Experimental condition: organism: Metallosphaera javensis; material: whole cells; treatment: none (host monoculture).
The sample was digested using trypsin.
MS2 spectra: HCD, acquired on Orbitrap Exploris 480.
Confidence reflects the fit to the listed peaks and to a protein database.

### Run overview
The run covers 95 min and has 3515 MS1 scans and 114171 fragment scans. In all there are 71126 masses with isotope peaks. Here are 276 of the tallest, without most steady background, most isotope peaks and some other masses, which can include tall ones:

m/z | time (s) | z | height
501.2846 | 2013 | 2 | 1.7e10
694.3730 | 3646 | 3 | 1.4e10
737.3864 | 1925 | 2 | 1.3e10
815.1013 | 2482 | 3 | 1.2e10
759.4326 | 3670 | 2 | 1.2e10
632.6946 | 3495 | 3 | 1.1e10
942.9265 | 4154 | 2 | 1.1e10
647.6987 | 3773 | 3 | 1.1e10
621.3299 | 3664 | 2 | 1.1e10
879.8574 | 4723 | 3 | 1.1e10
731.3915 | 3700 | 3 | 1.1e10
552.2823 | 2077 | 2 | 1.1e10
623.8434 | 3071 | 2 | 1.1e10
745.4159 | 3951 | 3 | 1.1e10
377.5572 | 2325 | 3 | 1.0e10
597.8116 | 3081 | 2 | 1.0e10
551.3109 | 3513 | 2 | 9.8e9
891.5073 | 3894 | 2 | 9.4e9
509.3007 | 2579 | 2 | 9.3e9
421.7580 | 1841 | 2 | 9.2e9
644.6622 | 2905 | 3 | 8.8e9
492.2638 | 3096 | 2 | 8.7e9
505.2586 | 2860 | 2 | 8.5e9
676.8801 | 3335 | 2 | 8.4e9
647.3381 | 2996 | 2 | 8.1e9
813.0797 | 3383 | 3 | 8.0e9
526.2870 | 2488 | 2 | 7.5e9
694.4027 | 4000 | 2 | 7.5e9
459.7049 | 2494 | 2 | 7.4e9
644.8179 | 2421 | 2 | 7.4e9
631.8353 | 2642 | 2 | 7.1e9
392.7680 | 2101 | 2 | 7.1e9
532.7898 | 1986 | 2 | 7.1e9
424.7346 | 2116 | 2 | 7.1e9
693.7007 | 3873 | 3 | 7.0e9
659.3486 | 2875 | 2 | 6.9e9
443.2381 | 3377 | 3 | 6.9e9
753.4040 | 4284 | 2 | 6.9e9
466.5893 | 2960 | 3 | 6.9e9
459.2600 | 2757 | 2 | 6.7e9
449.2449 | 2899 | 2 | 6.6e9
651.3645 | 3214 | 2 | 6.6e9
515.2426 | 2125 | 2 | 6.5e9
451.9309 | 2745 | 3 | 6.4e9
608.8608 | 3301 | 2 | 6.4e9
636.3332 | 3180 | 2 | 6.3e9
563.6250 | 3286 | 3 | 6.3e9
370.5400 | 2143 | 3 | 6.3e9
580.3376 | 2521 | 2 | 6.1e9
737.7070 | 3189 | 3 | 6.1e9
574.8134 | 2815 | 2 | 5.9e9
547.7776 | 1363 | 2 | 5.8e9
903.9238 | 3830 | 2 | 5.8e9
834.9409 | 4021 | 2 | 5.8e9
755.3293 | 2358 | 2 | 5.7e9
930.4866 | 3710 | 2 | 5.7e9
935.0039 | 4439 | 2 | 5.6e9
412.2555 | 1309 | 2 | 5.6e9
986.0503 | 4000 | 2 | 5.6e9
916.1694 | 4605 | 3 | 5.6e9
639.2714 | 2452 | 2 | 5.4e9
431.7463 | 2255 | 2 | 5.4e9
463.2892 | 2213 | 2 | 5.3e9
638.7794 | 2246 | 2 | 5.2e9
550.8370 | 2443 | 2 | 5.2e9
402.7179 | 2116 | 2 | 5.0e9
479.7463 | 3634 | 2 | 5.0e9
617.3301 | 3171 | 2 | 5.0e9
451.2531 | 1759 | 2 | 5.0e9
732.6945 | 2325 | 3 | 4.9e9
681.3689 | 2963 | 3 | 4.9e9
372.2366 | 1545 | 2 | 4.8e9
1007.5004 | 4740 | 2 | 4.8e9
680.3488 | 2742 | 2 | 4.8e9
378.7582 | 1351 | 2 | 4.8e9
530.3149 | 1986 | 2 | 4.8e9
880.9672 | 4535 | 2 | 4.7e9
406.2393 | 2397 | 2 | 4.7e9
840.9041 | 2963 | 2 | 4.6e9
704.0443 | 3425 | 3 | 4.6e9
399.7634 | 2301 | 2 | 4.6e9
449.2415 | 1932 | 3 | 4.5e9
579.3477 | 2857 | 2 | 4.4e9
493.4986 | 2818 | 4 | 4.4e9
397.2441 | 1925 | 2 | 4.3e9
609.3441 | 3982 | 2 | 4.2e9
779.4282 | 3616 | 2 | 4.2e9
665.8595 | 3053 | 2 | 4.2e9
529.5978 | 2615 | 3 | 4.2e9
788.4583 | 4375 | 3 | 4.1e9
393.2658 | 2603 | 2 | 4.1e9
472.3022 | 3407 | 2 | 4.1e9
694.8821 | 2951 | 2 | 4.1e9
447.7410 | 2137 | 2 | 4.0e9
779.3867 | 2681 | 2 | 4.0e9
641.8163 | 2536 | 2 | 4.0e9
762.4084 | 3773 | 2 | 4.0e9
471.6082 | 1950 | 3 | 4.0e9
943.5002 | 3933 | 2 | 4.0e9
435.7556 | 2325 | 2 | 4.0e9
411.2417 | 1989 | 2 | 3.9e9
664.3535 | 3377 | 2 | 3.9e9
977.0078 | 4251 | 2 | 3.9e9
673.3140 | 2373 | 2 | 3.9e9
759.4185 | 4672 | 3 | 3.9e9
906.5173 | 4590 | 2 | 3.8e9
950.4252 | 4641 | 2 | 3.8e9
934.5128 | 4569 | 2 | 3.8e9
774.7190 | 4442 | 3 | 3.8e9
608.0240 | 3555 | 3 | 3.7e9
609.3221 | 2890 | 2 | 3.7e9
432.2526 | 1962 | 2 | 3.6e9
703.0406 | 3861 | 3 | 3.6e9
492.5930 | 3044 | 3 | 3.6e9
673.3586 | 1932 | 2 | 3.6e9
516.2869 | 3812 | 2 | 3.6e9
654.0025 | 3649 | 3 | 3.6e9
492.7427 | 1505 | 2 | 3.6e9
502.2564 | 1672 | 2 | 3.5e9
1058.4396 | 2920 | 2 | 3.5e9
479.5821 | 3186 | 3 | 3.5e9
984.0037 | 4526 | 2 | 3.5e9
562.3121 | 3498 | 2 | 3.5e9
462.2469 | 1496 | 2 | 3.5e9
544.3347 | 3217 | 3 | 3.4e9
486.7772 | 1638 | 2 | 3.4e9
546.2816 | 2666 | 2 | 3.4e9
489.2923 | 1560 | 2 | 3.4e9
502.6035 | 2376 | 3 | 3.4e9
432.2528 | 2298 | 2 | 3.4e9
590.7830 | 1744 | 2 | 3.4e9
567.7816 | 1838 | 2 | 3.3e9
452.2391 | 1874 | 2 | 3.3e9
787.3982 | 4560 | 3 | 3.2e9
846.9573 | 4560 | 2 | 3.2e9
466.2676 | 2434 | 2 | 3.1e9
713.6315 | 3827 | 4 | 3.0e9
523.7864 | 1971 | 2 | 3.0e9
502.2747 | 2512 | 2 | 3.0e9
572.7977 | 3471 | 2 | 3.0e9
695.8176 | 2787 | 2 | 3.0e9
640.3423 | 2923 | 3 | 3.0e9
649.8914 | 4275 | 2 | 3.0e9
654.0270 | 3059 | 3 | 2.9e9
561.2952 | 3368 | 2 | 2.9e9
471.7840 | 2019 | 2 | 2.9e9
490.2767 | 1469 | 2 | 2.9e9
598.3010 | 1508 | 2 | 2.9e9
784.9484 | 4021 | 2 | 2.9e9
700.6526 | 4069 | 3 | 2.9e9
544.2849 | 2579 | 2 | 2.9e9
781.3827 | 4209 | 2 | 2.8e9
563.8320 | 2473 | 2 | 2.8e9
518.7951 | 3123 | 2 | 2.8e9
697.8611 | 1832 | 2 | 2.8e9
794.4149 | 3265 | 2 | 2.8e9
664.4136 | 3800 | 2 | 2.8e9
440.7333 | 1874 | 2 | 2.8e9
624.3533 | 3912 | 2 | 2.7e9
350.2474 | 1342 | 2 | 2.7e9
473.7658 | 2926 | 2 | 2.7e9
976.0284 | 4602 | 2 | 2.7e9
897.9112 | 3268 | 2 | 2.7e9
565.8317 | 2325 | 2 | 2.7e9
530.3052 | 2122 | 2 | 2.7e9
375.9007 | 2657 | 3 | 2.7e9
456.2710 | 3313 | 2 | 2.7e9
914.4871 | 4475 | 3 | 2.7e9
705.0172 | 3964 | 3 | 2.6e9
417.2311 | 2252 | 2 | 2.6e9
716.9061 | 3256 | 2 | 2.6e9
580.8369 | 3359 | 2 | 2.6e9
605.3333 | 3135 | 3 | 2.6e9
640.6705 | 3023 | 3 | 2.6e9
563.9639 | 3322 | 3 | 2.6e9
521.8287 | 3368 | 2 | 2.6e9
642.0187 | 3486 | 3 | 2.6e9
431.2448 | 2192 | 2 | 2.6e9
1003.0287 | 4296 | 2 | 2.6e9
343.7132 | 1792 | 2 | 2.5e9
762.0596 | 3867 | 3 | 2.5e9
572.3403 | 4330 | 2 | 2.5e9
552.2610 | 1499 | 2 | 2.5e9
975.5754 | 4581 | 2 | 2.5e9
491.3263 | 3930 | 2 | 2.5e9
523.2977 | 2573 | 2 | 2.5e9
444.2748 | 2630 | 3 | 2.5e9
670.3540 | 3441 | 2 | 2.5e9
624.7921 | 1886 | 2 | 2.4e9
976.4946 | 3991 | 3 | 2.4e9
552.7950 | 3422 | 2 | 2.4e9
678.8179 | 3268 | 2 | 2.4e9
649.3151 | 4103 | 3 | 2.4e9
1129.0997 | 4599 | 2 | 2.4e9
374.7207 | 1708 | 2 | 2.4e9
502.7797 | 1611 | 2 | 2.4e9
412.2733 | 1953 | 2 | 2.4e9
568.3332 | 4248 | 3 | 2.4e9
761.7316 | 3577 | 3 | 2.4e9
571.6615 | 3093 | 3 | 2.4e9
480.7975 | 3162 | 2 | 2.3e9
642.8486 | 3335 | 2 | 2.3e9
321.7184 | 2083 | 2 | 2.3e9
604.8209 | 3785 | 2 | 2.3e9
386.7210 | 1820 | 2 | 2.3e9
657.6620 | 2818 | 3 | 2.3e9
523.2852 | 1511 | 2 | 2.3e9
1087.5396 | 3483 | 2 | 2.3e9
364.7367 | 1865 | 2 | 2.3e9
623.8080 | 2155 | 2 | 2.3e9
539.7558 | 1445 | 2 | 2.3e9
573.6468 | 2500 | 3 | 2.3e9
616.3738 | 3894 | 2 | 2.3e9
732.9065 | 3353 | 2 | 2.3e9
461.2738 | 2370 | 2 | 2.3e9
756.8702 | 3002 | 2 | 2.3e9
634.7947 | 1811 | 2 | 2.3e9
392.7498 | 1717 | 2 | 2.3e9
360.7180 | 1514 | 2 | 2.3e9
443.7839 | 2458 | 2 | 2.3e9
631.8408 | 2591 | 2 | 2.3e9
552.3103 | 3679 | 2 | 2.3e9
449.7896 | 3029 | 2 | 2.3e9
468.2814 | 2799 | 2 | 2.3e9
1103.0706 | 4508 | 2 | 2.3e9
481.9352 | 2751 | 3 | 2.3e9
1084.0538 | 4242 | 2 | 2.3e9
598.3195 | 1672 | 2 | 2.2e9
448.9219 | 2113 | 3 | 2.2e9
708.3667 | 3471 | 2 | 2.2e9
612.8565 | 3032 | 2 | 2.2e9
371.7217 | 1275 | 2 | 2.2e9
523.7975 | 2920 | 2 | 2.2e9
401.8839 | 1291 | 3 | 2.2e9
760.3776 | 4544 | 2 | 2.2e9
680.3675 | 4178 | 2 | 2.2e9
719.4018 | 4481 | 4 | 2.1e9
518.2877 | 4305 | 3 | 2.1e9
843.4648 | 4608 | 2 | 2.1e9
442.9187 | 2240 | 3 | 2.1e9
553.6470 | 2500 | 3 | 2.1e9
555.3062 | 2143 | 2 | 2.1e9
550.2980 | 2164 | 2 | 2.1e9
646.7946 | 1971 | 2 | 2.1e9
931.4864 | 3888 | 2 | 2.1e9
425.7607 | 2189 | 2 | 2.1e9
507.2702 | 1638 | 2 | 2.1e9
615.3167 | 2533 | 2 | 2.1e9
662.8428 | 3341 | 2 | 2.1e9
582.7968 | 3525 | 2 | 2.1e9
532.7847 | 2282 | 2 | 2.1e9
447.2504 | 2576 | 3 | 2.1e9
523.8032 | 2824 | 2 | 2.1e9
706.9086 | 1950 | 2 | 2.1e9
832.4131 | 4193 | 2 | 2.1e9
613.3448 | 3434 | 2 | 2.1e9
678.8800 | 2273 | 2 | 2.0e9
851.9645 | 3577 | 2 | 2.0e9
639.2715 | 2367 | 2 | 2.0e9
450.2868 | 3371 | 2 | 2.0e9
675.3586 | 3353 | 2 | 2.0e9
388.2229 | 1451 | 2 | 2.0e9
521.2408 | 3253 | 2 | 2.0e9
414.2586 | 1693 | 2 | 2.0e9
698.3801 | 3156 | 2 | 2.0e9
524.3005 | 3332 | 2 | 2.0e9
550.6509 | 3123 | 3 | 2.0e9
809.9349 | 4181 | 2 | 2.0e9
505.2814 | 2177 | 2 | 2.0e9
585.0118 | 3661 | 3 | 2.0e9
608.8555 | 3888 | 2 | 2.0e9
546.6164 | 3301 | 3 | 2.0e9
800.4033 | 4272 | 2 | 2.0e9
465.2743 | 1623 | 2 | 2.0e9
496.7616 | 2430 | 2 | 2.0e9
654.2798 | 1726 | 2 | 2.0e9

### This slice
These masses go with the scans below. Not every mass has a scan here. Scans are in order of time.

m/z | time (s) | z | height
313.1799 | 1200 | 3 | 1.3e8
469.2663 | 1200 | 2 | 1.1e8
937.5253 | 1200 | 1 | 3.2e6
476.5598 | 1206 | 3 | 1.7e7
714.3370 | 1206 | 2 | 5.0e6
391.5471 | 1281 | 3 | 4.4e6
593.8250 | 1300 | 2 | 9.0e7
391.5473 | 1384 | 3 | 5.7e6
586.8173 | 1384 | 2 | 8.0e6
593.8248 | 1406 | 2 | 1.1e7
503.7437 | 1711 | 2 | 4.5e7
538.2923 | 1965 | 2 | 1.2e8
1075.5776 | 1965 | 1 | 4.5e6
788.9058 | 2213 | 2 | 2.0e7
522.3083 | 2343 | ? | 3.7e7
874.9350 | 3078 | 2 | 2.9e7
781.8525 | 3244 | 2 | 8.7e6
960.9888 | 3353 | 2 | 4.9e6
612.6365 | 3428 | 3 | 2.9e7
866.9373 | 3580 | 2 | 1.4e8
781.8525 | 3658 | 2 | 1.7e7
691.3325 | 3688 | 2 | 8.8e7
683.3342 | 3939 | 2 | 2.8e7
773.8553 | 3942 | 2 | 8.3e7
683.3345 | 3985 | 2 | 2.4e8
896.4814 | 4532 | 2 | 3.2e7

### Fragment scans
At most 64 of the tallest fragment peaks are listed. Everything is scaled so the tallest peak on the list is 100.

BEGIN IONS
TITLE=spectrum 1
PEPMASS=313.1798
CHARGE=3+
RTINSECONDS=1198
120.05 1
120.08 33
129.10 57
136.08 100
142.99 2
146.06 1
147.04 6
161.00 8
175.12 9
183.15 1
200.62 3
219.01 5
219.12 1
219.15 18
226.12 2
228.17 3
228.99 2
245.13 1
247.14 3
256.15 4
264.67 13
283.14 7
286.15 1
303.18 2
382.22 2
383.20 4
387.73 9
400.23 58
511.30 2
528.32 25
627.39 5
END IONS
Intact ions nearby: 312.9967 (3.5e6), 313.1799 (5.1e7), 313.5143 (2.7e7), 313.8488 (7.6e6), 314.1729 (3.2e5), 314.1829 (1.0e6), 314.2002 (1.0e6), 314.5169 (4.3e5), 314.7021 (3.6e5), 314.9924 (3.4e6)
Ions assigned: 175.12 is y1; 303.18 is y2; 400.23 is y3; 200.62 is y3++; 528.32 is y4; 264.67 is y4++; 627.39 is y5; 387.73 is y6++; 286.15 is y2-NH3; 382.22 is y3-H2O; 383.20 is y3-NH3; 511.30 is y4-NH3; 256.15 is y4-NH3++; 283.14 is a2; 219.15 is FV-CO internal; 226.12 is PQ internal; 228.17 is VK internal; 247.14 is FV internal; 120.08 is F immonium; 136.08 is Y immonium
Suggested sequence: YFVKPQR
Probability: 99%

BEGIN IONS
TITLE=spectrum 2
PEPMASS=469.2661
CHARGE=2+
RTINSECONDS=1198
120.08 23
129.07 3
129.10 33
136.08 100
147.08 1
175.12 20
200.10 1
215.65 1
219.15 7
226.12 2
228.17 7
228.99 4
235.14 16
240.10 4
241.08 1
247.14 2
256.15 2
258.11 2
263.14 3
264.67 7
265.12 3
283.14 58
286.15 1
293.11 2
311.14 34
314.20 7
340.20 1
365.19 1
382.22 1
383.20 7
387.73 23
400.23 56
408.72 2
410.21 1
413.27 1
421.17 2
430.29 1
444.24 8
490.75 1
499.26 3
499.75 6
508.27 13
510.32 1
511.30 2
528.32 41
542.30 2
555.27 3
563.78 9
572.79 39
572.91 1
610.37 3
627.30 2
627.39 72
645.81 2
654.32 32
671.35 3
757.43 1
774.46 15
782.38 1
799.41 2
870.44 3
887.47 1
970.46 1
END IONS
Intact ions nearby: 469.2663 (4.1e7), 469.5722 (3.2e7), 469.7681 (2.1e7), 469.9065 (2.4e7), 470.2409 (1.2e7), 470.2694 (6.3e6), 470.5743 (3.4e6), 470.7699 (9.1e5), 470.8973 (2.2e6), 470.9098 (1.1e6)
Same neutral mass as scan 1, in a different charge state and at about the same time. Shared peaks include that scan's y1, y3, y4, y4++, y5 and y6++.
Ions assigned: 175.12 is y1; 400.23 is y3; 528.32 is y4; 264.67 is y4++; 627.39 is y5; 314.20 is y5++; 774.46 is y6; 387.73 is y6++; 311.14 is b2; 410.21 is b3; 286.15 is y2-NH3; 382.22 is y3-H2O; 383.20 is y3-NH3; 511.30 is y4-NH3; 256.15 is y4-NH3++; 610.37 is y5-NH3; 757.43 is y6-NH3; 283.14 is a2; 219.15 is FV-CO internal; 226.12 is PQ internal; 228.17 is VK internal; 247.14 is FV internal; 120.08 is F immonium; 136.08 is Y immonium
Suggested sequence: YFVKPQR
Probability: 99%

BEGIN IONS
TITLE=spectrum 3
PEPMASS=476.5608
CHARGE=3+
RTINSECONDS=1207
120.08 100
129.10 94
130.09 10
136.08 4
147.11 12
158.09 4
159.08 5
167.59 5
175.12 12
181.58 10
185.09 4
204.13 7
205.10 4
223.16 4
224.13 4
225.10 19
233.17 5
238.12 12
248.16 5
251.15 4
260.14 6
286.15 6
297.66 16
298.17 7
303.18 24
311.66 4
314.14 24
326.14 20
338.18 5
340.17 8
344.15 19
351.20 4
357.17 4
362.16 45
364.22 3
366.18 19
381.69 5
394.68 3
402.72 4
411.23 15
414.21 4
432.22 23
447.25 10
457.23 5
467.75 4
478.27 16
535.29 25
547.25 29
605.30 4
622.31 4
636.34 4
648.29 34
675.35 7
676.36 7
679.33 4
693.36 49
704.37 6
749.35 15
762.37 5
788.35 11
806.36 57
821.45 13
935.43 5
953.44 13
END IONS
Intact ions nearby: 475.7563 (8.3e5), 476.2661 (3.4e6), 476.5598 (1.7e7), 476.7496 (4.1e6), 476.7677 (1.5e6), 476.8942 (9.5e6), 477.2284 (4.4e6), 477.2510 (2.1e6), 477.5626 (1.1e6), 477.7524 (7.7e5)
Ions assigned: 175.12 is y1; 303.18 is y2; 432.22 is y3; 547.25 is y4; 648.29 is y5; 749.35 is y6; 806.36 is y7; 953.44 is y8; 225.10 is b2; 362.16 is b3; 181.58 is b3++; 238.12 is b4++; 622.31 is b5; 311.66 is b5++; 679.33 is b6; 340.17 is b6++; 158.09 is y1-NH3; 286.15 is y2-NH3; 414.21 is y3-H2O; 788.35 is y7-H2O; 394.68 is y7-H2O++; 935.43 is y8-H2O; 344.15 is b3-H2O; 457.23 is b4-H2O; 762.37 is b7-H2O; 381.69 is b7-H2O++; 159.08 is GT internal; 205.10 is FG internal; 223.16 is HL-CO internal; 251.15 is HL internal; 338.18 is SHL internal; 120.08 is F immonium
Suggested sequence: HSHLFGTTDEQR
Probability: 99%
Probable co-eluting peptide: MKGTPSFGK/2 at m/z 476.75, with 147.11 is y1; 204.13 is y2; 260.14 is b2; 351.20 is y3; 535.29 is y5; 636.34 is y6; 693.36 is y7; 821.45 is y8

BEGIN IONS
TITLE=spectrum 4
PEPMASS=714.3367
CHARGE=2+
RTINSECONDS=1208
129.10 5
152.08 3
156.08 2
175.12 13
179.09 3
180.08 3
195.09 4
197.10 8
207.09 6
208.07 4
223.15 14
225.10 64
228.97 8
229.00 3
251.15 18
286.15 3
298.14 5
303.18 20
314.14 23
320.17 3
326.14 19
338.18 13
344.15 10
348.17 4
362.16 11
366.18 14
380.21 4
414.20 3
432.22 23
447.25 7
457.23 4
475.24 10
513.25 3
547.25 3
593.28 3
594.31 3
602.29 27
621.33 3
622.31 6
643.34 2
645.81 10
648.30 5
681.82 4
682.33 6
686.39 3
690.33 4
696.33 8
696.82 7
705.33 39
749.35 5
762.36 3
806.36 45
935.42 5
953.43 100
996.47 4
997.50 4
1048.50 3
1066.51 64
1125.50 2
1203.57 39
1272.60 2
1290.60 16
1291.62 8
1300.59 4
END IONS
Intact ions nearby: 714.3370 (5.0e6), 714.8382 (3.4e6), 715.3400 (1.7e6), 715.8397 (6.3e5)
The same neutral mass as scan 3, in a different charge state and at about the same time. Shared peaks include that scan's y1, y2, y3, y4, y5, y6, y7 and y8.
Ions assigned: 175.12 is y1; 303.18 is y2; 432.22 is y3; 547.25 is y4; 648.30 is y5; 749.35 is y6; 806.36 is y7; 953.43 is y8; 1066.51 is y9; 1203.57 is y10; 602.29 is y10++; 1290.60 is y11; 645.81 is y11++; 225.10 is b2; 362.16 is b3; 475.24 is b4; 622.31 is b5; 1125.50 is b10; 286.15 is y2-NH3; 935.42 is y8-H2O; 1048.50 is y9-H2O; 593.28 is y10-H2O++; 1272.60 is y11-H2O; 207.09 is b2-H2O; 344.15 is b3-H2O; 457.23 is b4-H2O; 197.10 is a2; 447.25 is a4; 594.31 is a5; 705.33 is prec-H2O++; 223.15 is HL-CO internal; 251.15 is HL internal; 320.17 is SHL-H2O internal; 338.18 is SHL internal
Suggested sequence: HSHLFGTTDEQR
Probability: 99%

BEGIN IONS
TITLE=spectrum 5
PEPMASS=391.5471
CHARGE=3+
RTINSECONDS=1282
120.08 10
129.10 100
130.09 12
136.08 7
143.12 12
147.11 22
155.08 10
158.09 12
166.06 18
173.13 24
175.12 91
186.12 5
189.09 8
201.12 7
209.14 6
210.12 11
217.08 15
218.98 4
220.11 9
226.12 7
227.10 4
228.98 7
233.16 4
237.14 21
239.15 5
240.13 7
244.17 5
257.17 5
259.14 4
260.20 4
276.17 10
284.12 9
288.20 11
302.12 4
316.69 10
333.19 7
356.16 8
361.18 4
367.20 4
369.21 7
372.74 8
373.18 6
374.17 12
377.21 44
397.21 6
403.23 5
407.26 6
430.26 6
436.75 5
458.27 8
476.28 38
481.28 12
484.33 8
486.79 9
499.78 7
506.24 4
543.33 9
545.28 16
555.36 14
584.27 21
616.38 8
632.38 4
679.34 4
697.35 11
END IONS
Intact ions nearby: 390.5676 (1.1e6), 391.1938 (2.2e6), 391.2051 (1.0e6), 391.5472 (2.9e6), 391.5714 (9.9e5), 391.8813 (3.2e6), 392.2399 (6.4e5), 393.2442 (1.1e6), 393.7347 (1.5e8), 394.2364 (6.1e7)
Ions assigned: 175.12 is y1; 276.17 is y2; 377.21 is y3; 476.28 is y4; 436.75 is y8++; 584.27 is b6; 697.35 is b7; 158.09 is y1-NH3; 259.14 is y2-NH3; 284.12 is b3-NH3; 679.34 is b7-H2O; 397.21 is PEGI internal
Suggested sequence: DGKPEGIVTTR
Probability: 99%

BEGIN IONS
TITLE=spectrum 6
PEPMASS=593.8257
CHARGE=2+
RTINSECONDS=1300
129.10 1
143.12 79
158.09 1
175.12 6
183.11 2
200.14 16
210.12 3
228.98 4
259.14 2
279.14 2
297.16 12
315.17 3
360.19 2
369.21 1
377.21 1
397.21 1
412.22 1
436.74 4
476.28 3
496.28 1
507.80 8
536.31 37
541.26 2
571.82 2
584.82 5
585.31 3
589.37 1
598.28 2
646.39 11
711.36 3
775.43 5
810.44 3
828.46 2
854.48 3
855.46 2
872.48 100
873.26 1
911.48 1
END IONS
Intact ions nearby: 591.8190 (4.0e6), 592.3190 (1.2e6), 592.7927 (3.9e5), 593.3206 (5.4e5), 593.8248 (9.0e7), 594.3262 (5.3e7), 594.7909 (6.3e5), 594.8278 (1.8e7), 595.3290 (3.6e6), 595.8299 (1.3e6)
Ions assigned: no ion series assigned
Suggested sequence: no confident match

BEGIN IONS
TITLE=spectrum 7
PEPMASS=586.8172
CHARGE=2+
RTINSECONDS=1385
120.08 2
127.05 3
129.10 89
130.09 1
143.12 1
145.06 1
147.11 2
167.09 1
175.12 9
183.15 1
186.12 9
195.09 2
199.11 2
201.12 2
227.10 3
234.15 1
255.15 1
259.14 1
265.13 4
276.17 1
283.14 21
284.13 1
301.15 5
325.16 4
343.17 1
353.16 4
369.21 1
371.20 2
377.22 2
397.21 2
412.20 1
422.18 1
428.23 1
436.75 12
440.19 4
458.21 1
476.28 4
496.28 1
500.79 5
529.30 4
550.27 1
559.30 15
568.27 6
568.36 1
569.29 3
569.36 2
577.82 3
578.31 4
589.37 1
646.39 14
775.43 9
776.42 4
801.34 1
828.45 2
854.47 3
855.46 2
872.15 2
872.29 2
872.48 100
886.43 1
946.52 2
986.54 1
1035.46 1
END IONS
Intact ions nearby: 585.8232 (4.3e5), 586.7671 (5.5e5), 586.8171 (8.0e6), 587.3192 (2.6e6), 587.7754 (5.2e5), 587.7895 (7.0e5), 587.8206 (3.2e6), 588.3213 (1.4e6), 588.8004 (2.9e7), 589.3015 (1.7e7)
Same neutral mass as scan 5, at another charge, but 2 min later. Shared peaks include that scan's y1, y2, y3, y4 and y8++.
Ions assigned: 175.12 is y1; 276.17 is y2; 377.22 is y3; 476.28 is y4; 589.37 is y5; 646.39 is y6; 775.43 is y7; 872.48 is y8; 436.75 is y8++; 500.79 is y9++; 529.30 is y10++; 301.15 is b3; 259.14 is y2-NH3; 854.47 is y8-H2O; 855.46 is y8-NH3; 428.23 is y8-NH3++; 283.14 is b3-H2O; 284.13 is b3-NH3; 145.06 is a2; 578.31 is prec-NH3++; 186.12 is GK internal; 199.11 is PE-CO internal; 201.12 is VT internal; 227.10 is PE internal; 397.21 is PEGI internal; 496.28 is PEGIV internal
Suggested sequence: DGKPEGIVTTR
Probability: 99%

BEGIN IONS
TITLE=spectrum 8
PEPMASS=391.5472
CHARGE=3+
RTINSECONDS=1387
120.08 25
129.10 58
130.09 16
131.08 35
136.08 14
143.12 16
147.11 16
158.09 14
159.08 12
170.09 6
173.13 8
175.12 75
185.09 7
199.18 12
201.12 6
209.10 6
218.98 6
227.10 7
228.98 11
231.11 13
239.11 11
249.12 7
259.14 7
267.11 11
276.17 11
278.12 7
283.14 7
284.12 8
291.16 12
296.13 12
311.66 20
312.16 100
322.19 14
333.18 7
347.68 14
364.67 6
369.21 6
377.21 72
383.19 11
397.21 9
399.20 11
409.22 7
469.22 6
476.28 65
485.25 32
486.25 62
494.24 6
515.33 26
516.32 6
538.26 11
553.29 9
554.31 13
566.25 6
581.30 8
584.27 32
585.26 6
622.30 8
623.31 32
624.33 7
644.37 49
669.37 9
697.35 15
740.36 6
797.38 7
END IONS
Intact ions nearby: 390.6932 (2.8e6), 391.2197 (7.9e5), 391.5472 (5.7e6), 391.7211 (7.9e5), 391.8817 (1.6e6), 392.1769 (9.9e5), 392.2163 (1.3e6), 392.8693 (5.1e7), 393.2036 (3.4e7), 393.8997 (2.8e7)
The same neutral mass as scan 7, in a different charge state and at about the same time. Shared peaks include that scan's y1, y2, y3 and y4.
Ions assigned: 175.12 is y1; 276.17 is y2; 377.21 is y3; 476.28 is y4; 584.27 is b6; 697.35 is b7; 158.09 is y1-NH3; 259.14 is y2-NH3; 283.14 is b3-H2O; 284.12 is b3-NH3; 397.21 is PEGI internal
Suggested sequence: DGKPEGIVTTR
Probability: 99%

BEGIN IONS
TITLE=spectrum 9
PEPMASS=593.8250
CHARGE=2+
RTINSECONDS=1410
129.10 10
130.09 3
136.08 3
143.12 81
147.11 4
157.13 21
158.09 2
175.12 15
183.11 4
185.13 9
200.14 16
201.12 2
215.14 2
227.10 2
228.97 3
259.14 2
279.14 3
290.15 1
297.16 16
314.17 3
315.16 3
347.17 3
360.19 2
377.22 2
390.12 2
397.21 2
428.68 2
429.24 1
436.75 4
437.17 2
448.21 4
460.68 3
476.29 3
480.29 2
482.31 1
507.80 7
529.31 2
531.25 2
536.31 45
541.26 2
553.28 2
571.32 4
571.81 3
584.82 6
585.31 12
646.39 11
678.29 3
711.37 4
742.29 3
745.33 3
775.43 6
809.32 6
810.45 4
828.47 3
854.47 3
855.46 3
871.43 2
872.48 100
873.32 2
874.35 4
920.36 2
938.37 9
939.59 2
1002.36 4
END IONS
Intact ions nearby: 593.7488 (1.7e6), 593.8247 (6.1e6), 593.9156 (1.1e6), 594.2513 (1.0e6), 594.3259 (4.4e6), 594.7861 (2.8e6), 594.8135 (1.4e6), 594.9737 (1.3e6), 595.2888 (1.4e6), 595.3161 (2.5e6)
Ions assigned: no ion series assigned
Suggested sequence: not identified

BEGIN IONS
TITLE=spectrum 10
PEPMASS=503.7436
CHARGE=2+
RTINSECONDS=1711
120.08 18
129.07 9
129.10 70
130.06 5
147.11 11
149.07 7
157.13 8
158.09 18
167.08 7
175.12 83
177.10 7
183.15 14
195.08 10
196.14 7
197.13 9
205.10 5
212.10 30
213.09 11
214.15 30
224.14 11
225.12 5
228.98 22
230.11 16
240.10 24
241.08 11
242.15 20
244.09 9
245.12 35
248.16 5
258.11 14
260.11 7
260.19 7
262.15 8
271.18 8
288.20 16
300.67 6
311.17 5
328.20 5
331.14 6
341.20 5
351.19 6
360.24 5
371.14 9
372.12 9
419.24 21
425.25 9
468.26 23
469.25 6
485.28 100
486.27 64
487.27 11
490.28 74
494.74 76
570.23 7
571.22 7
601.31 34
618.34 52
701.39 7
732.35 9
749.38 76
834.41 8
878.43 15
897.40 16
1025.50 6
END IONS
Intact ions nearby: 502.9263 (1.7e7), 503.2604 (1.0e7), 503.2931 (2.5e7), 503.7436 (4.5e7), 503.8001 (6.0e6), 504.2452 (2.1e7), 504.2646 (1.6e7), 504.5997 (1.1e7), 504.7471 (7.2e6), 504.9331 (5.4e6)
Ions assigned: 175.12 is y1; 288.20 is y2; 419.24 is y3; 490.28 is y4; 618.34 is y5; 749.38 is y6; 878.43 is y7; 258.11 is b2; 158.09 is y1-NH3; 271.18 is y2-NH3; 601.31 is y5-NH3; 732.35 is y6-NH3; 240.10 is b2-H2O; 241.08 is b2-NH3; 371.14 is b3-H2O; 372.12 is b3-NH3; 570.23 is b5-H2O; 571.22 is b5-NH3; 230.11 is a2; 494.74 is prec-H2O++; 260.11 is MQ internal; 331.14 is MQA internal
Suggested sequence: QEMQAMIR
Probability: 99%

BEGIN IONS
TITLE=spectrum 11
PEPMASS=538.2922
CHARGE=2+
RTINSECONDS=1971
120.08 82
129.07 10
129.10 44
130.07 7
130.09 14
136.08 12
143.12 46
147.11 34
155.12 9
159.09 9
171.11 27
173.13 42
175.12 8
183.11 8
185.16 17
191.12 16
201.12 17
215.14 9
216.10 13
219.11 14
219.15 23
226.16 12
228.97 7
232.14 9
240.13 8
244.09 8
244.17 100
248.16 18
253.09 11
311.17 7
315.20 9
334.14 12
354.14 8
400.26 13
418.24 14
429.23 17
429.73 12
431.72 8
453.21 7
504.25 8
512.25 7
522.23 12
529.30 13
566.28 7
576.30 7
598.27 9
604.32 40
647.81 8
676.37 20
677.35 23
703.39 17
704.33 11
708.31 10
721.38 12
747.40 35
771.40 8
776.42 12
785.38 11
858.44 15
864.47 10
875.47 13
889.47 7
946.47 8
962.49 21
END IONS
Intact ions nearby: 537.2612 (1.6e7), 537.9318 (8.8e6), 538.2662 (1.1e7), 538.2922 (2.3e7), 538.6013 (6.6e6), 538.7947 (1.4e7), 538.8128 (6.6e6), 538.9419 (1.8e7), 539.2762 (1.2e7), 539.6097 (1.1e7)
Ions assigned: 147.11 is y1; 244.17 is y2; 400.26 is y4; 529.30 is y5; 676.37 is y6; 747.40 is y7; 875.47 is y8; 962.49 is y9; 201.12 is b2; 129.10 is y1-H2O; 130.09 is y1-NH3; 226.16 is y2-H2O; 858.44 is y8-NH3; 429.23 is y8-H2O++; 183.11 is b2-H2O; 311.17 is b3-H2O; 173.13 is a2; 191.12 is AF-CO internal; 216.10 is SQ internal; 219.11 is AF internal; 334.14 is FEG internal; 120.08 is F immonium
Suggested sequence: LSQAFEGVPK
Probability: 99%

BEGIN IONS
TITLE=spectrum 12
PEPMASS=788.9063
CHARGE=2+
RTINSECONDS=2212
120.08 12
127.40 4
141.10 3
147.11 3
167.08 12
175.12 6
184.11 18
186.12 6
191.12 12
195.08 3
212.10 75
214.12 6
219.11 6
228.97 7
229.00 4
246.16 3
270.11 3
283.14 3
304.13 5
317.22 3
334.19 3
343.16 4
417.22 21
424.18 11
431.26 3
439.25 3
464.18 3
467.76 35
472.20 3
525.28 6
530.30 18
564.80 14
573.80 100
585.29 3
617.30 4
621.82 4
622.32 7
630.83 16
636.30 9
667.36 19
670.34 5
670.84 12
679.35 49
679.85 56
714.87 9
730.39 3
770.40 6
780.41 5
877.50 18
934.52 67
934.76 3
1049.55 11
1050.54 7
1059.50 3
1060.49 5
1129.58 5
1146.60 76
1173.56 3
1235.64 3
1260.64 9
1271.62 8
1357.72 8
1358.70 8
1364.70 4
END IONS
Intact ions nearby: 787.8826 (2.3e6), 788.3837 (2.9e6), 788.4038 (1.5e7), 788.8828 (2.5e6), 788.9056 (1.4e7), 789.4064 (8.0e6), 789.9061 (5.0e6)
Ions assigned: no ion series assigned
Suggested sequence: not identified

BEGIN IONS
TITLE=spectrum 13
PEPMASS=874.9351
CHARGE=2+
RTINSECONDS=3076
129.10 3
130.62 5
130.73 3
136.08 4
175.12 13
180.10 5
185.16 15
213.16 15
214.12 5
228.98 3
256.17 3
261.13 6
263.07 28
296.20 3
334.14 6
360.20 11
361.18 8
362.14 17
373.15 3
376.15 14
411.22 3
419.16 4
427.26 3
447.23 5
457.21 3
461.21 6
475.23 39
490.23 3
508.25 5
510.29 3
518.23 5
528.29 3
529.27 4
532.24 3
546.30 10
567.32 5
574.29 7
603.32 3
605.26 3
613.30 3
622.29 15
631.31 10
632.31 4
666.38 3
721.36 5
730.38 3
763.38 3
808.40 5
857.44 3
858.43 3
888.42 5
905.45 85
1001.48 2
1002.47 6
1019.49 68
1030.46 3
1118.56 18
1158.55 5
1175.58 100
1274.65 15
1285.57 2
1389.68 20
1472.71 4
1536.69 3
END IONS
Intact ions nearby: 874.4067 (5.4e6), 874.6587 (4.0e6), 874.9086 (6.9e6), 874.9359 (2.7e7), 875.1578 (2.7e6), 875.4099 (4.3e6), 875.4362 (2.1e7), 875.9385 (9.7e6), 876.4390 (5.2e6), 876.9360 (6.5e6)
Ions assigned: 175.12 is y1; 361.18 is y3; 508.25 is y4; 622.29 is y5; 721.36 is y6; 808.40 is y7; 905.45 is y8; 1019.49 is y9; 1118.56 is y10; 1175.58 is y11; 1274.65 is y12; 1389.68 is y13; 213.16 is b2; 360.20 is b3; 574.29 is b5; 631.31 is b6; 730.38 is b7; 605.26 is y5-NH3; 888.42 is y8-NH3; 1001.48 is y9-H2O; 1002.47 is y9-NH3; 1158.55 is y11-NH3; 1472.71 is y14-CH4SO; 296.20 is b3-CH4SO; 411.22 is b4-CH4SO; 457.21 is b4-H2O; 510.29 is b5-CH4SO; 567.32 is b6-CH4SO; 613.30 is b6-H2O; 666.38 is b7-CH4SO; 185.16 is a2; 546.30 is a5; 603.32 is a6; 214.12 is VN internal; 256.17 is VGV internal; 261.13 is LM[+15.9949] internal; 263.07 is M[+15.9949]D internal; 334.14 is FGE internal; 362.14 is M[+15.9949]DV internal; 376.15 is LM[+15.9949]D internal; 419.16 is M[+15.9949]DVG internal
Suggested sequence: VLM[+15.9949]DVGVNPSVNFGER
Probability: 99%

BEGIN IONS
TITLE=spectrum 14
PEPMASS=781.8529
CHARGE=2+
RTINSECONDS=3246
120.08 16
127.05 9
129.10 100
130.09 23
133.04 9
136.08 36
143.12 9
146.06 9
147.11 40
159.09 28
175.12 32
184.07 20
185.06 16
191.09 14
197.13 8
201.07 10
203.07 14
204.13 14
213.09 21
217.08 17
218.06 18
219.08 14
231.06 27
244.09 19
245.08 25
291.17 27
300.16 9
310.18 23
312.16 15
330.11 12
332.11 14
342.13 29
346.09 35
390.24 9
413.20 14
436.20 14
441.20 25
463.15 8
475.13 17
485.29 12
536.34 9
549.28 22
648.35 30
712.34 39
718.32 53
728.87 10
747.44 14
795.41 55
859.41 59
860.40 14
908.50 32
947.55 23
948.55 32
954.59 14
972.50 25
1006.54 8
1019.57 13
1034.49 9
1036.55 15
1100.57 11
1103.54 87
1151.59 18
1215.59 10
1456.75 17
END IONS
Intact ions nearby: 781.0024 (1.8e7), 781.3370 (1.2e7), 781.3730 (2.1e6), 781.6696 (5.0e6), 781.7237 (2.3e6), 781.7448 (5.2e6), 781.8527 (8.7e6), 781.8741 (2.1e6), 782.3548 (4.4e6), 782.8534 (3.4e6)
Ions assigned: 175.12 is y1; 436.20 is y3; 549.28 is y4; 712.34 is y5; 859.41 is y6; 972.50 is y7; 1100.57 is y8; 1215.59 is y9; 219.08 is b2; 463.15 is b4; 485.29 is y4-CH4SO; 648.35 is y5-CH4SO; 795.41 is y6-CH4SO; 908.50 is y7-CH4SO; 1036.55 is y8-CH4SO; 1151.59 is y9-CH4SO; 201.07 is b2-H2O; 330.11 is b3-H2O; 191.09 is a2; 332.11 is SED internal; 120.08 is F immonium; 136.08 is Y immonium
Suggested sequence: MSEDQLFYLM[+15.9949]NR
Probability: 99%
Probable co-eluting peptide: DDDELGIKPMNC[+57.0215]PAHILIYK/3 at m/z 781.39, with 147.11 is y1; 231.06 is b2; 310.18 is y2; 346.09 is b3; 475.13 is b4; 536.34 is y4; 1456.75 is y12

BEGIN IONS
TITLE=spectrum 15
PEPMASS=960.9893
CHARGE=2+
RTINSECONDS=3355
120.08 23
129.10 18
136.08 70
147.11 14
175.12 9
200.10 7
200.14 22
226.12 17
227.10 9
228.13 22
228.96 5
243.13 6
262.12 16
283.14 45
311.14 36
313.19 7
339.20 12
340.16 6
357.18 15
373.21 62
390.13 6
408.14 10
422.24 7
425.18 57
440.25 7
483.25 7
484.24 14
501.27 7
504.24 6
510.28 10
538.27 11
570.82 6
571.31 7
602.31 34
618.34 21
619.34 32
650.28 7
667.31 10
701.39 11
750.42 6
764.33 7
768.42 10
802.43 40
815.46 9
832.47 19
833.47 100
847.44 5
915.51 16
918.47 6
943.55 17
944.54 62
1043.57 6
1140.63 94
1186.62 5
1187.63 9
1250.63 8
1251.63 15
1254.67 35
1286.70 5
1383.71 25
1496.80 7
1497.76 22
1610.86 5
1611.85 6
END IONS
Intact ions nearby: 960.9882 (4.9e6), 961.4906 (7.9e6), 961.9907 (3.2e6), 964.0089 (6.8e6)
Ions assigned: 147.11 is y1; 373.21 is y3; 501.27 is y4; 602.31 is y5; 701.39 is y6; 802.43 is y7; 915.51 is y8; 1043.57 is y9; 1140.63 is y10; 570.82 is y10++; 1254.67 is y11; 1383.71 is y12; 1496.80 is y13; 311.14 is b2; 425.18 is b3; 538.27 is b4; 667.31 is b5; 129.10 is y1-H2O; 483.25 is y4-H2O; 484.24 is y4-NH3; 650.28 is b5-NH3; 764.33 is b6-NH3; 283.14 is a2; 200.14 is NL-CO internal; 226.12 is PQ internal; 227.10 is PE internal; 228.13 is NL internal; 243.13 is LE internal; 262.12 is FN internal; 339.20 is PQI internal; 357.18 is NLE internal; 440.25 is PQIT internal; 504.24 is FNLE internal; 120.08 is F immonium; 136.08 is Y immonium
Suggested sequence: YFNLENPQITVTQPEK
Probability: 99%

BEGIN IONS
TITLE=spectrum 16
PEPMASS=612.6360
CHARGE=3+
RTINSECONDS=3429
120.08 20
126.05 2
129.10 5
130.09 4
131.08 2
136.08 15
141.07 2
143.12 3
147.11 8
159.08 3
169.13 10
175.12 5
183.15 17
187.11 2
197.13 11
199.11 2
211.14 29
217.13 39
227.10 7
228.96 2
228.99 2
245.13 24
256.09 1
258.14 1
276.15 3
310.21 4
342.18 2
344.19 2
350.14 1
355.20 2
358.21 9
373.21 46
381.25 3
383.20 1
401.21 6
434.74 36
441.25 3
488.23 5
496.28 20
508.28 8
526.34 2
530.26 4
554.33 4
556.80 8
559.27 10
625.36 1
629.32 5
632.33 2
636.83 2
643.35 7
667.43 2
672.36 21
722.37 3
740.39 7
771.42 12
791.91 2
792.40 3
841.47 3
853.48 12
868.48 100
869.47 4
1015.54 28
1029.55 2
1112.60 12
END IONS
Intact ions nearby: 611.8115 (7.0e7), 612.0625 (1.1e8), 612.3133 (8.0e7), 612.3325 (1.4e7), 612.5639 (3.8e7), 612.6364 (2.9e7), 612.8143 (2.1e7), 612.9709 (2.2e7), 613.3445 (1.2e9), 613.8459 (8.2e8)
Ions assigned: 175.12 is y1; 841.47 is y7; 1029.55 is y9; 632.33 is y11++; 159.08 is b2; 141.07 is b2-H2O; 256.09 is b3-H2O; 131.08 is a2
Suggested sequence: GTDVEAPHGMPLDLLDR
Probability: 90%
Probable co-eluting peptide: IPFPVIADPEK/2 at m/z 613.34, with 147.11 is y1; 211.14 is b2; 276.15 is y2; 358.21 is b3; 373.21 is y3; 488.23 is y4; 554.33 is b5; 559.27 is y5; 672.36 is y6; 771.42 is y7; 853.48 is b8; 868.48 is y8; 1015.54 is y9; 1112.60 is y10

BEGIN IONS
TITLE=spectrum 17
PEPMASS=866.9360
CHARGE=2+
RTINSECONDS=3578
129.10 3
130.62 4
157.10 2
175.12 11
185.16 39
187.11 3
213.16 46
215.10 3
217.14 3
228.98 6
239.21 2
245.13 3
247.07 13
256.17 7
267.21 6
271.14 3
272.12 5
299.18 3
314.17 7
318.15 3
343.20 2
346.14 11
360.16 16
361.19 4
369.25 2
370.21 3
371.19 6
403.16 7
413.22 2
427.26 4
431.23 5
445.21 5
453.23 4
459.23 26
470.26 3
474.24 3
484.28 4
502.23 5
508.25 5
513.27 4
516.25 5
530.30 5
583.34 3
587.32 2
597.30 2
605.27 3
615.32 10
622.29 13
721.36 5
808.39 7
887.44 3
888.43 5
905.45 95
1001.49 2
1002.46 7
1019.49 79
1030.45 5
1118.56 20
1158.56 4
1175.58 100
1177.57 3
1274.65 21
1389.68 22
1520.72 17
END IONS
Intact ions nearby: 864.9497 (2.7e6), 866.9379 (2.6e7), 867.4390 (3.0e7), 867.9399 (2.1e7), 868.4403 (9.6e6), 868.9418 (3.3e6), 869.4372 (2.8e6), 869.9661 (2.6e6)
Relative to scan 13, this peptide measures about 16.00 Da lighter. The peaks in common include scan 13's y6, y7, y8, y9, y10, y11, y12 and y13. Moved by the same mass: scan 13's b6 to 615.32.
Ions assigned: 175.12 is y1; 361.19 is y3; 508.25 is y4; 622.29 is y5; 721.36 is y6; 808.39 is y7; 905.45 is y8; 453.23 is y8++; 1019.49 is y9; 1118.56 is y10; 1175.58 is y11; 1274.65 is y12; 1389.68 is y13; 1520.72 is y14; 213.16 is b2; 459.23 is b4; 615.32 is b6; 605.27 is y5-NH3; 887.44 is y8-H2O; 1001.49 is y9-H2O; 1002.46 is y9-NH3; 1158.56 is y11-NH3; 597.30 is b6-H2O; 185.16 is a2; 431.23 is a4; 587.32 is a6; 129.10 is VG-CO internal; 157.10 is VG internal; 187.11 is SV internal; 215.10 is DV internal; 217.14 is LM-CO internal; 245.13 is LM internal; 247.07 is MD internal; 256.17 is VGV internal; 271.14 is GVN internal; 272.12 is DVG internal; 346.14 is MDV internal; 360.16 is LMD internal; 370.21 is VGVN internal; 371.19 is DVGV internal; 403.16 is MDVG internal
Suggested sequence: VLMDVGVNPSVNFGER
Probability: 99%

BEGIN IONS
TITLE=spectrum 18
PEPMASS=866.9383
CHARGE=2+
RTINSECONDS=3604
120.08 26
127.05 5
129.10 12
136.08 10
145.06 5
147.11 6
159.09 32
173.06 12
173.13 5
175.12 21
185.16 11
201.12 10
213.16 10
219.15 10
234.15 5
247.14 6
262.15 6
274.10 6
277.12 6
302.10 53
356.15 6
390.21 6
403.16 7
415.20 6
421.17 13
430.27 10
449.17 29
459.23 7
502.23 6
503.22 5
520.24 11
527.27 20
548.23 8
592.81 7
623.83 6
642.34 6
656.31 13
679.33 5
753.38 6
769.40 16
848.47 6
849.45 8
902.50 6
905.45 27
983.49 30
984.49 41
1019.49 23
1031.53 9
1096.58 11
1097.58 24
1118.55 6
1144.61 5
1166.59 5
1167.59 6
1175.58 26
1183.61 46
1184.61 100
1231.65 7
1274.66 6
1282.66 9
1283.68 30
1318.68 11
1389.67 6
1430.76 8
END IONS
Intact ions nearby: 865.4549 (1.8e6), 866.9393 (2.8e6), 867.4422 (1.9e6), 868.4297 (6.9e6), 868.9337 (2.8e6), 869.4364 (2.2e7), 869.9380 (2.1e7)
Same precursor as scan 17 and at about the same time. Shared peaks include scan 17's b4, y1, y8, y9, y10, y11, y12 and y13.
Ions assigned: 175.12 is y1; 905.45 is y8; 1019.49 is y9; 1118.55 is y10; 1175.58 is y11; 1274.66 is y12; 1389.67 is y13; 213.16 is b2; 459.23 is b4; 185.16 is a2; 120.08 is F immonium
Suggested sequence: VLMDVGVNPSVNFGER
Probability: 99%

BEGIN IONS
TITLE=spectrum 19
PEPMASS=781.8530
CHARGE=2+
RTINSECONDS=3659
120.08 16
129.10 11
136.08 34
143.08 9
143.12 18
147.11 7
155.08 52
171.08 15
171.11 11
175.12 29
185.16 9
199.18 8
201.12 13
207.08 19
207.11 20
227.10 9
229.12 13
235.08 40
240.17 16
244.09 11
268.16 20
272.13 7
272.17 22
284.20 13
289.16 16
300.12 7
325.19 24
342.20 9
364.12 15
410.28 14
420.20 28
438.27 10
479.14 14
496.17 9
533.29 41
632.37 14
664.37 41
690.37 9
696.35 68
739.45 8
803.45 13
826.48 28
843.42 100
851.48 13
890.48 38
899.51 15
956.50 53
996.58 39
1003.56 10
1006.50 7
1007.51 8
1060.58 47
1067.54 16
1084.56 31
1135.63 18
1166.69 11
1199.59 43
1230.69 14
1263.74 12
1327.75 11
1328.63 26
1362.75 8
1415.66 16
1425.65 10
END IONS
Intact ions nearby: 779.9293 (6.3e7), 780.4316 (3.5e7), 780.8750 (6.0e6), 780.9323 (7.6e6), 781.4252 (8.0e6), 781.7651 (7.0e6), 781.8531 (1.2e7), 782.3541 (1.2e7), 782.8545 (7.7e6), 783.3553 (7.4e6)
Ions assigned: 175.12 is y1; 289.16 is y2; 420.20 is y3; 533.29 is y4; 696.35 is y5; 843.42 is y6; 956.50 is y7; 1084.56 is y8; 1199.59 is y9; 1328.63 is y10; 1415.66 is y11; 235.08 is b2; 364.12 is b3; 479.14 is b4; 272.13 is y2-NH3; 1067.54 is y8-NH3; 171.08 is b2-CH4SO; 300.12 is b3-CH4SO; 207.08 is a2; 244.09 is DQ internal; 120.08 is F immonium; 136.08 is Y immonium
Suggested sequence: M[+15.9949]SEDQLFYLMNR
Probability: 99%

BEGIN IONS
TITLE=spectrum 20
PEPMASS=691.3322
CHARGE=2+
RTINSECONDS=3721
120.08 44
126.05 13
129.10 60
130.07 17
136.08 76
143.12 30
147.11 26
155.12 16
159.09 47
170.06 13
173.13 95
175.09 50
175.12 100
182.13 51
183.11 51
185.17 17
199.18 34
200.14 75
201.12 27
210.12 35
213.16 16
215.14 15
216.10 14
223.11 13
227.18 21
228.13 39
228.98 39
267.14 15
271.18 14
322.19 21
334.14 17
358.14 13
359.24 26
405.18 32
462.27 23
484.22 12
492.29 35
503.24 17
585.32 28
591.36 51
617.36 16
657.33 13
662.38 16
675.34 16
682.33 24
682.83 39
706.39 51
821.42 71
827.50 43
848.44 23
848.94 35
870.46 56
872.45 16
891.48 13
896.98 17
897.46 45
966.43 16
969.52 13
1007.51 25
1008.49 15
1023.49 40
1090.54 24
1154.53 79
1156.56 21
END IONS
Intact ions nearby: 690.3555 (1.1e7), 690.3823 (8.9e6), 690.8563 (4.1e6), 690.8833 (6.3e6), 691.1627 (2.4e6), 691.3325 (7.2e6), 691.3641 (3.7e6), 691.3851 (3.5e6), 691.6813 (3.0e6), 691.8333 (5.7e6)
Ions assigned: 175.12 is y1; 322.19 is y2; 492.29 is y4; 591.36 is y5; 706.39 is y6; 821.42 is y7; 1007.51 is y8; 1154.53 is y9; 228.13 is b2; 1090.54 is y9-CH4SO; 210.12 is b2-H2O; 358.14 is b3-NH3; 200.14 is a2; 682.33 is prec-H2O++; 682.83 is prec-NH3++; 120.08 is F immonium; 159.09 is W immonium
Suggested sequence: QVM[+15.9949]WDDVGIFR
Probability: 98%

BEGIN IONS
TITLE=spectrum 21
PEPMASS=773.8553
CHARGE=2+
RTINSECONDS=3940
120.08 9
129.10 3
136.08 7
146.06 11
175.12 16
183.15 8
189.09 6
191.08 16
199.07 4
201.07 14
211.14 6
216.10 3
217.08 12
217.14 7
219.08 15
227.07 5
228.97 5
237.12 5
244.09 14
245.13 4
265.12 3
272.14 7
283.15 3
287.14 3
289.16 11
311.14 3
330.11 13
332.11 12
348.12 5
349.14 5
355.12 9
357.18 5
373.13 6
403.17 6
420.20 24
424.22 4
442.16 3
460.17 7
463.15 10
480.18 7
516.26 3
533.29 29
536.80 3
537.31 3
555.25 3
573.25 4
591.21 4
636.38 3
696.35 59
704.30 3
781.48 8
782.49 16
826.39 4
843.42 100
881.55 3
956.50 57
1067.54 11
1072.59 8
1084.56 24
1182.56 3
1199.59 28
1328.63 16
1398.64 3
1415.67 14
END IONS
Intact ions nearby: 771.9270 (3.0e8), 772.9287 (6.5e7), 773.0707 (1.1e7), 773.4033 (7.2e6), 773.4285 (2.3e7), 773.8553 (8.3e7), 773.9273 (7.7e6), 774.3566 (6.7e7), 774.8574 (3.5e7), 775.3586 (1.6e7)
Relative to scan 14, this peptide measures about 16.00 Da lighter. Shared peaks include that scan's b2, b4 and y1. Moved by the same mass: scan 14's y3 to 420.20, y4 to 533.29, y5 to 696.35, y6 to 843.42, y7 to 956.50.
Ions assigned: 175.12 is y1; 289.16 is y2; 420.20 is y3; 533.29 is y4; 696.35 is y5; 843.42 is y6; 956.50 is y7; 1084.56 is y8; 1199.59 is y9; 1328.63 is y10; 1415.67 is y11; 219.08 is b2; 348.12 is b3; 463.15 is b4; 591.21 is b5; 704.30 is b6; 272.14 is y2-NH3; 403.17 is y3-NH3; 516.26 is y4-NH3; 826.39 is y6-NH3; 1067.54 is y8-NH3; 1182.56 is y9-NH3; 1398.64 is y11-NH3; 201.07 is b2-H2O; 330.11 is b3-H2O; 191.08 is a2; 189.09 is SE-CO internal; 199.07 is SE-H2O internal; 216.10 is DQ-CO internal; 217.08 is SE internal; 217.14 is LM-CO internal; 244.09 is DQ internal; 245.13 is LM internal; 283.15 is FY-CO internal; 311.14 is FY internal; 332.11 is SED internal; 355.12 is EDQ-H2O internal; 357.18 is DQL internal; 373.13 is EDQ internal; 424.22 is LFY internal; 460.17 is SEDQ internal; 537.31 is LFYL internal; 120.08 is F immonium; 136.08 is Y immonium
Suggested sequence: MSEDQLFYLMNR
Probability: 99%

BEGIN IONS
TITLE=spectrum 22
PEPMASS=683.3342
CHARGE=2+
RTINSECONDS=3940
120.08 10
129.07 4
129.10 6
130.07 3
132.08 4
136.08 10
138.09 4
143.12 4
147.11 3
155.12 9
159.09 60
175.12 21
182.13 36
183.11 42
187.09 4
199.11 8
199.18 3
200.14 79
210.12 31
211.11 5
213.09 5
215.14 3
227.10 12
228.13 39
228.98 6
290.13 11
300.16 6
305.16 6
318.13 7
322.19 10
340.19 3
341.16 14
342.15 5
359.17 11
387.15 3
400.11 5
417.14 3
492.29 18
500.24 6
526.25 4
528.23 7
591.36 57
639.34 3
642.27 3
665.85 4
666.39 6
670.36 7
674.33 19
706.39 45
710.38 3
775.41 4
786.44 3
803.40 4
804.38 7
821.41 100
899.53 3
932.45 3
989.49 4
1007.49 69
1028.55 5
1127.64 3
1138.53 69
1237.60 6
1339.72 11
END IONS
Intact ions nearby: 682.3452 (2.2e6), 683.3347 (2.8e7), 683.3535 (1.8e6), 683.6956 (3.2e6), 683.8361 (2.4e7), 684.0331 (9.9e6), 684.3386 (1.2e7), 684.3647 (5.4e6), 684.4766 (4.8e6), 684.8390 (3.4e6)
Compared with scan 20, this peptide measures about 16.00 Da lighter. Recurring here: scan 20's b2, y1, y2, y4, y5, y6, y7 and y8. Shifted by that mass: scan 20's y9 to 1138.53.
Ions assigned: 175.12 is y1; 322.19 is y2; 492.29 is y4; 591.36 is y5; 706.39 is y6; 821.41 is y7; 1007.49 is y8; 1138.53 is y9; 1237.60 is y10; 228.13 is b2; 359.17 is b3; 305.16 is y2-NH3; 803.40 is y7-H2O; 804.38 is y7-NH3; 210.12 is b2-H2O; 211.11 is b2-NH3; 341.16 is b3-H2O; 342.15 is b3-NH3; 528.23 is b4-NH3; 642.27 is b5-H2O; 200.14 is a2; 674.33 is prec-H2O++; 290.13 is MW-CO internal; 318.13 is MW internal; 387.15 is DDVG internal; 417.14 is WDD internal; 120.08 is F immonium; 159.09 is W immonium
Suggested sequence: QVMWDDVGIFR
Probability: 99%

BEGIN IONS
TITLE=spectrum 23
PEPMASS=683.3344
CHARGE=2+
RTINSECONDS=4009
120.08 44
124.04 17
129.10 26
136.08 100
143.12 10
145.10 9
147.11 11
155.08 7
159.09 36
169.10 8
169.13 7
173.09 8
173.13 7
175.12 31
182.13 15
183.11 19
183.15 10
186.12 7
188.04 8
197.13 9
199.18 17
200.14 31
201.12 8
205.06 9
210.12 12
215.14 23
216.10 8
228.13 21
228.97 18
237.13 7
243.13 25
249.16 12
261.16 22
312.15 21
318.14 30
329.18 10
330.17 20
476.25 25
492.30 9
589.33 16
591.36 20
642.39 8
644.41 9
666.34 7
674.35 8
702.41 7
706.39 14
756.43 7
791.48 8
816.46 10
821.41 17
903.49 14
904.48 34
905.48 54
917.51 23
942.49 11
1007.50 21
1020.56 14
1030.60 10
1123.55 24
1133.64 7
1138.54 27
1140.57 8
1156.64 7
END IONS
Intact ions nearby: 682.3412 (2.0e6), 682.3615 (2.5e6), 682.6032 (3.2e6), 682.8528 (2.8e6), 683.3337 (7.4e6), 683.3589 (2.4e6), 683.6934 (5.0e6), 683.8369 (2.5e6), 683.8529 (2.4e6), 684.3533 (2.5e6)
The same precursor as scan 22. Shared peaks include that scan's b2, y1, y4, y5, y6, y7, y8 and y9.
Ions assigned: 175.12 is y1; 492.30 is y4; 591.36 is y5; 706.39 is y6; 821.41 is y7; 1007.50 is y8; 1138.54 is y9; 228.13 is b2; 210.12 is b2-H2O; 200.14 is a2; 120.08 is F immonium; 159.09 is W immonium
Suggested sequence: QVMWDDVGIFR
Probability: 99%

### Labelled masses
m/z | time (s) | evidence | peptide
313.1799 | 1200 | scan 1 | YFVKPQR
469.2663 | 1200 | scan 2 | YFVKPQR
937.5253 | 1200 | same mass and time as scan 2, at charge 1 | YFVKPQR
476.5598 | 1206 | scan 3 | HSHLFGTTDEQR
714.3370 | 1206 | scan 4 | HSHLFGTTDEQR
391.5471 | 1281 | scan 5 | DGKPEGIVTTR
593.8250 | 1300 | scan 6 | unlabelled
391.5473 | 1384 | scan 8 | DGKPEGIVTTR
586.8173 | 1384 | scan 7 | DGKPEGIVTTR
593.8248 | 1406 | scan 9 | unlabelled
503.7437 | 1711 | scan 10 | QEMQAMIR
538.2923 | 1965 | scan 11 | LSQAFEGVPK
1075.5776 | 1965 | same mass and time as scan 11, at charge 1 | LSQAFEGVPK
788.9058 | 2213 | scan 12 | unlabelled
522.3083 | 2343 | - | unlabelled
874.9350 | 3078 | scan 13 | VLM[+15.9949]DVGVNPSVNFGER
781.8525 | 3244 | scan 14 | MSEDQLFYLM[+15.9949]NR
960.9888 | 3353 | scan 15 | YFNLENPQITVTQPEK
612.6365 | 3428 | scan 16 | GTDVEAPHGMPLDLLDR
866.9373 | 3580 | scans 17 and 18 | VLMDVGVNPSVNFGER
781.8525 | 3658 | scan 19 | M[+15.9949]SEDQLFYLMNR
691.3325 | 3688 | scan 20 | QVM[+15.9949]WDDVGIFR
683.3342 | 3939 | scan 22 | QVMWDDVGIFR
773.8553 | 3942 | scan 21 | MSEDQLFYLMNR
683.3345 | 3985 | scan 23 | QVMWDDVGIFR
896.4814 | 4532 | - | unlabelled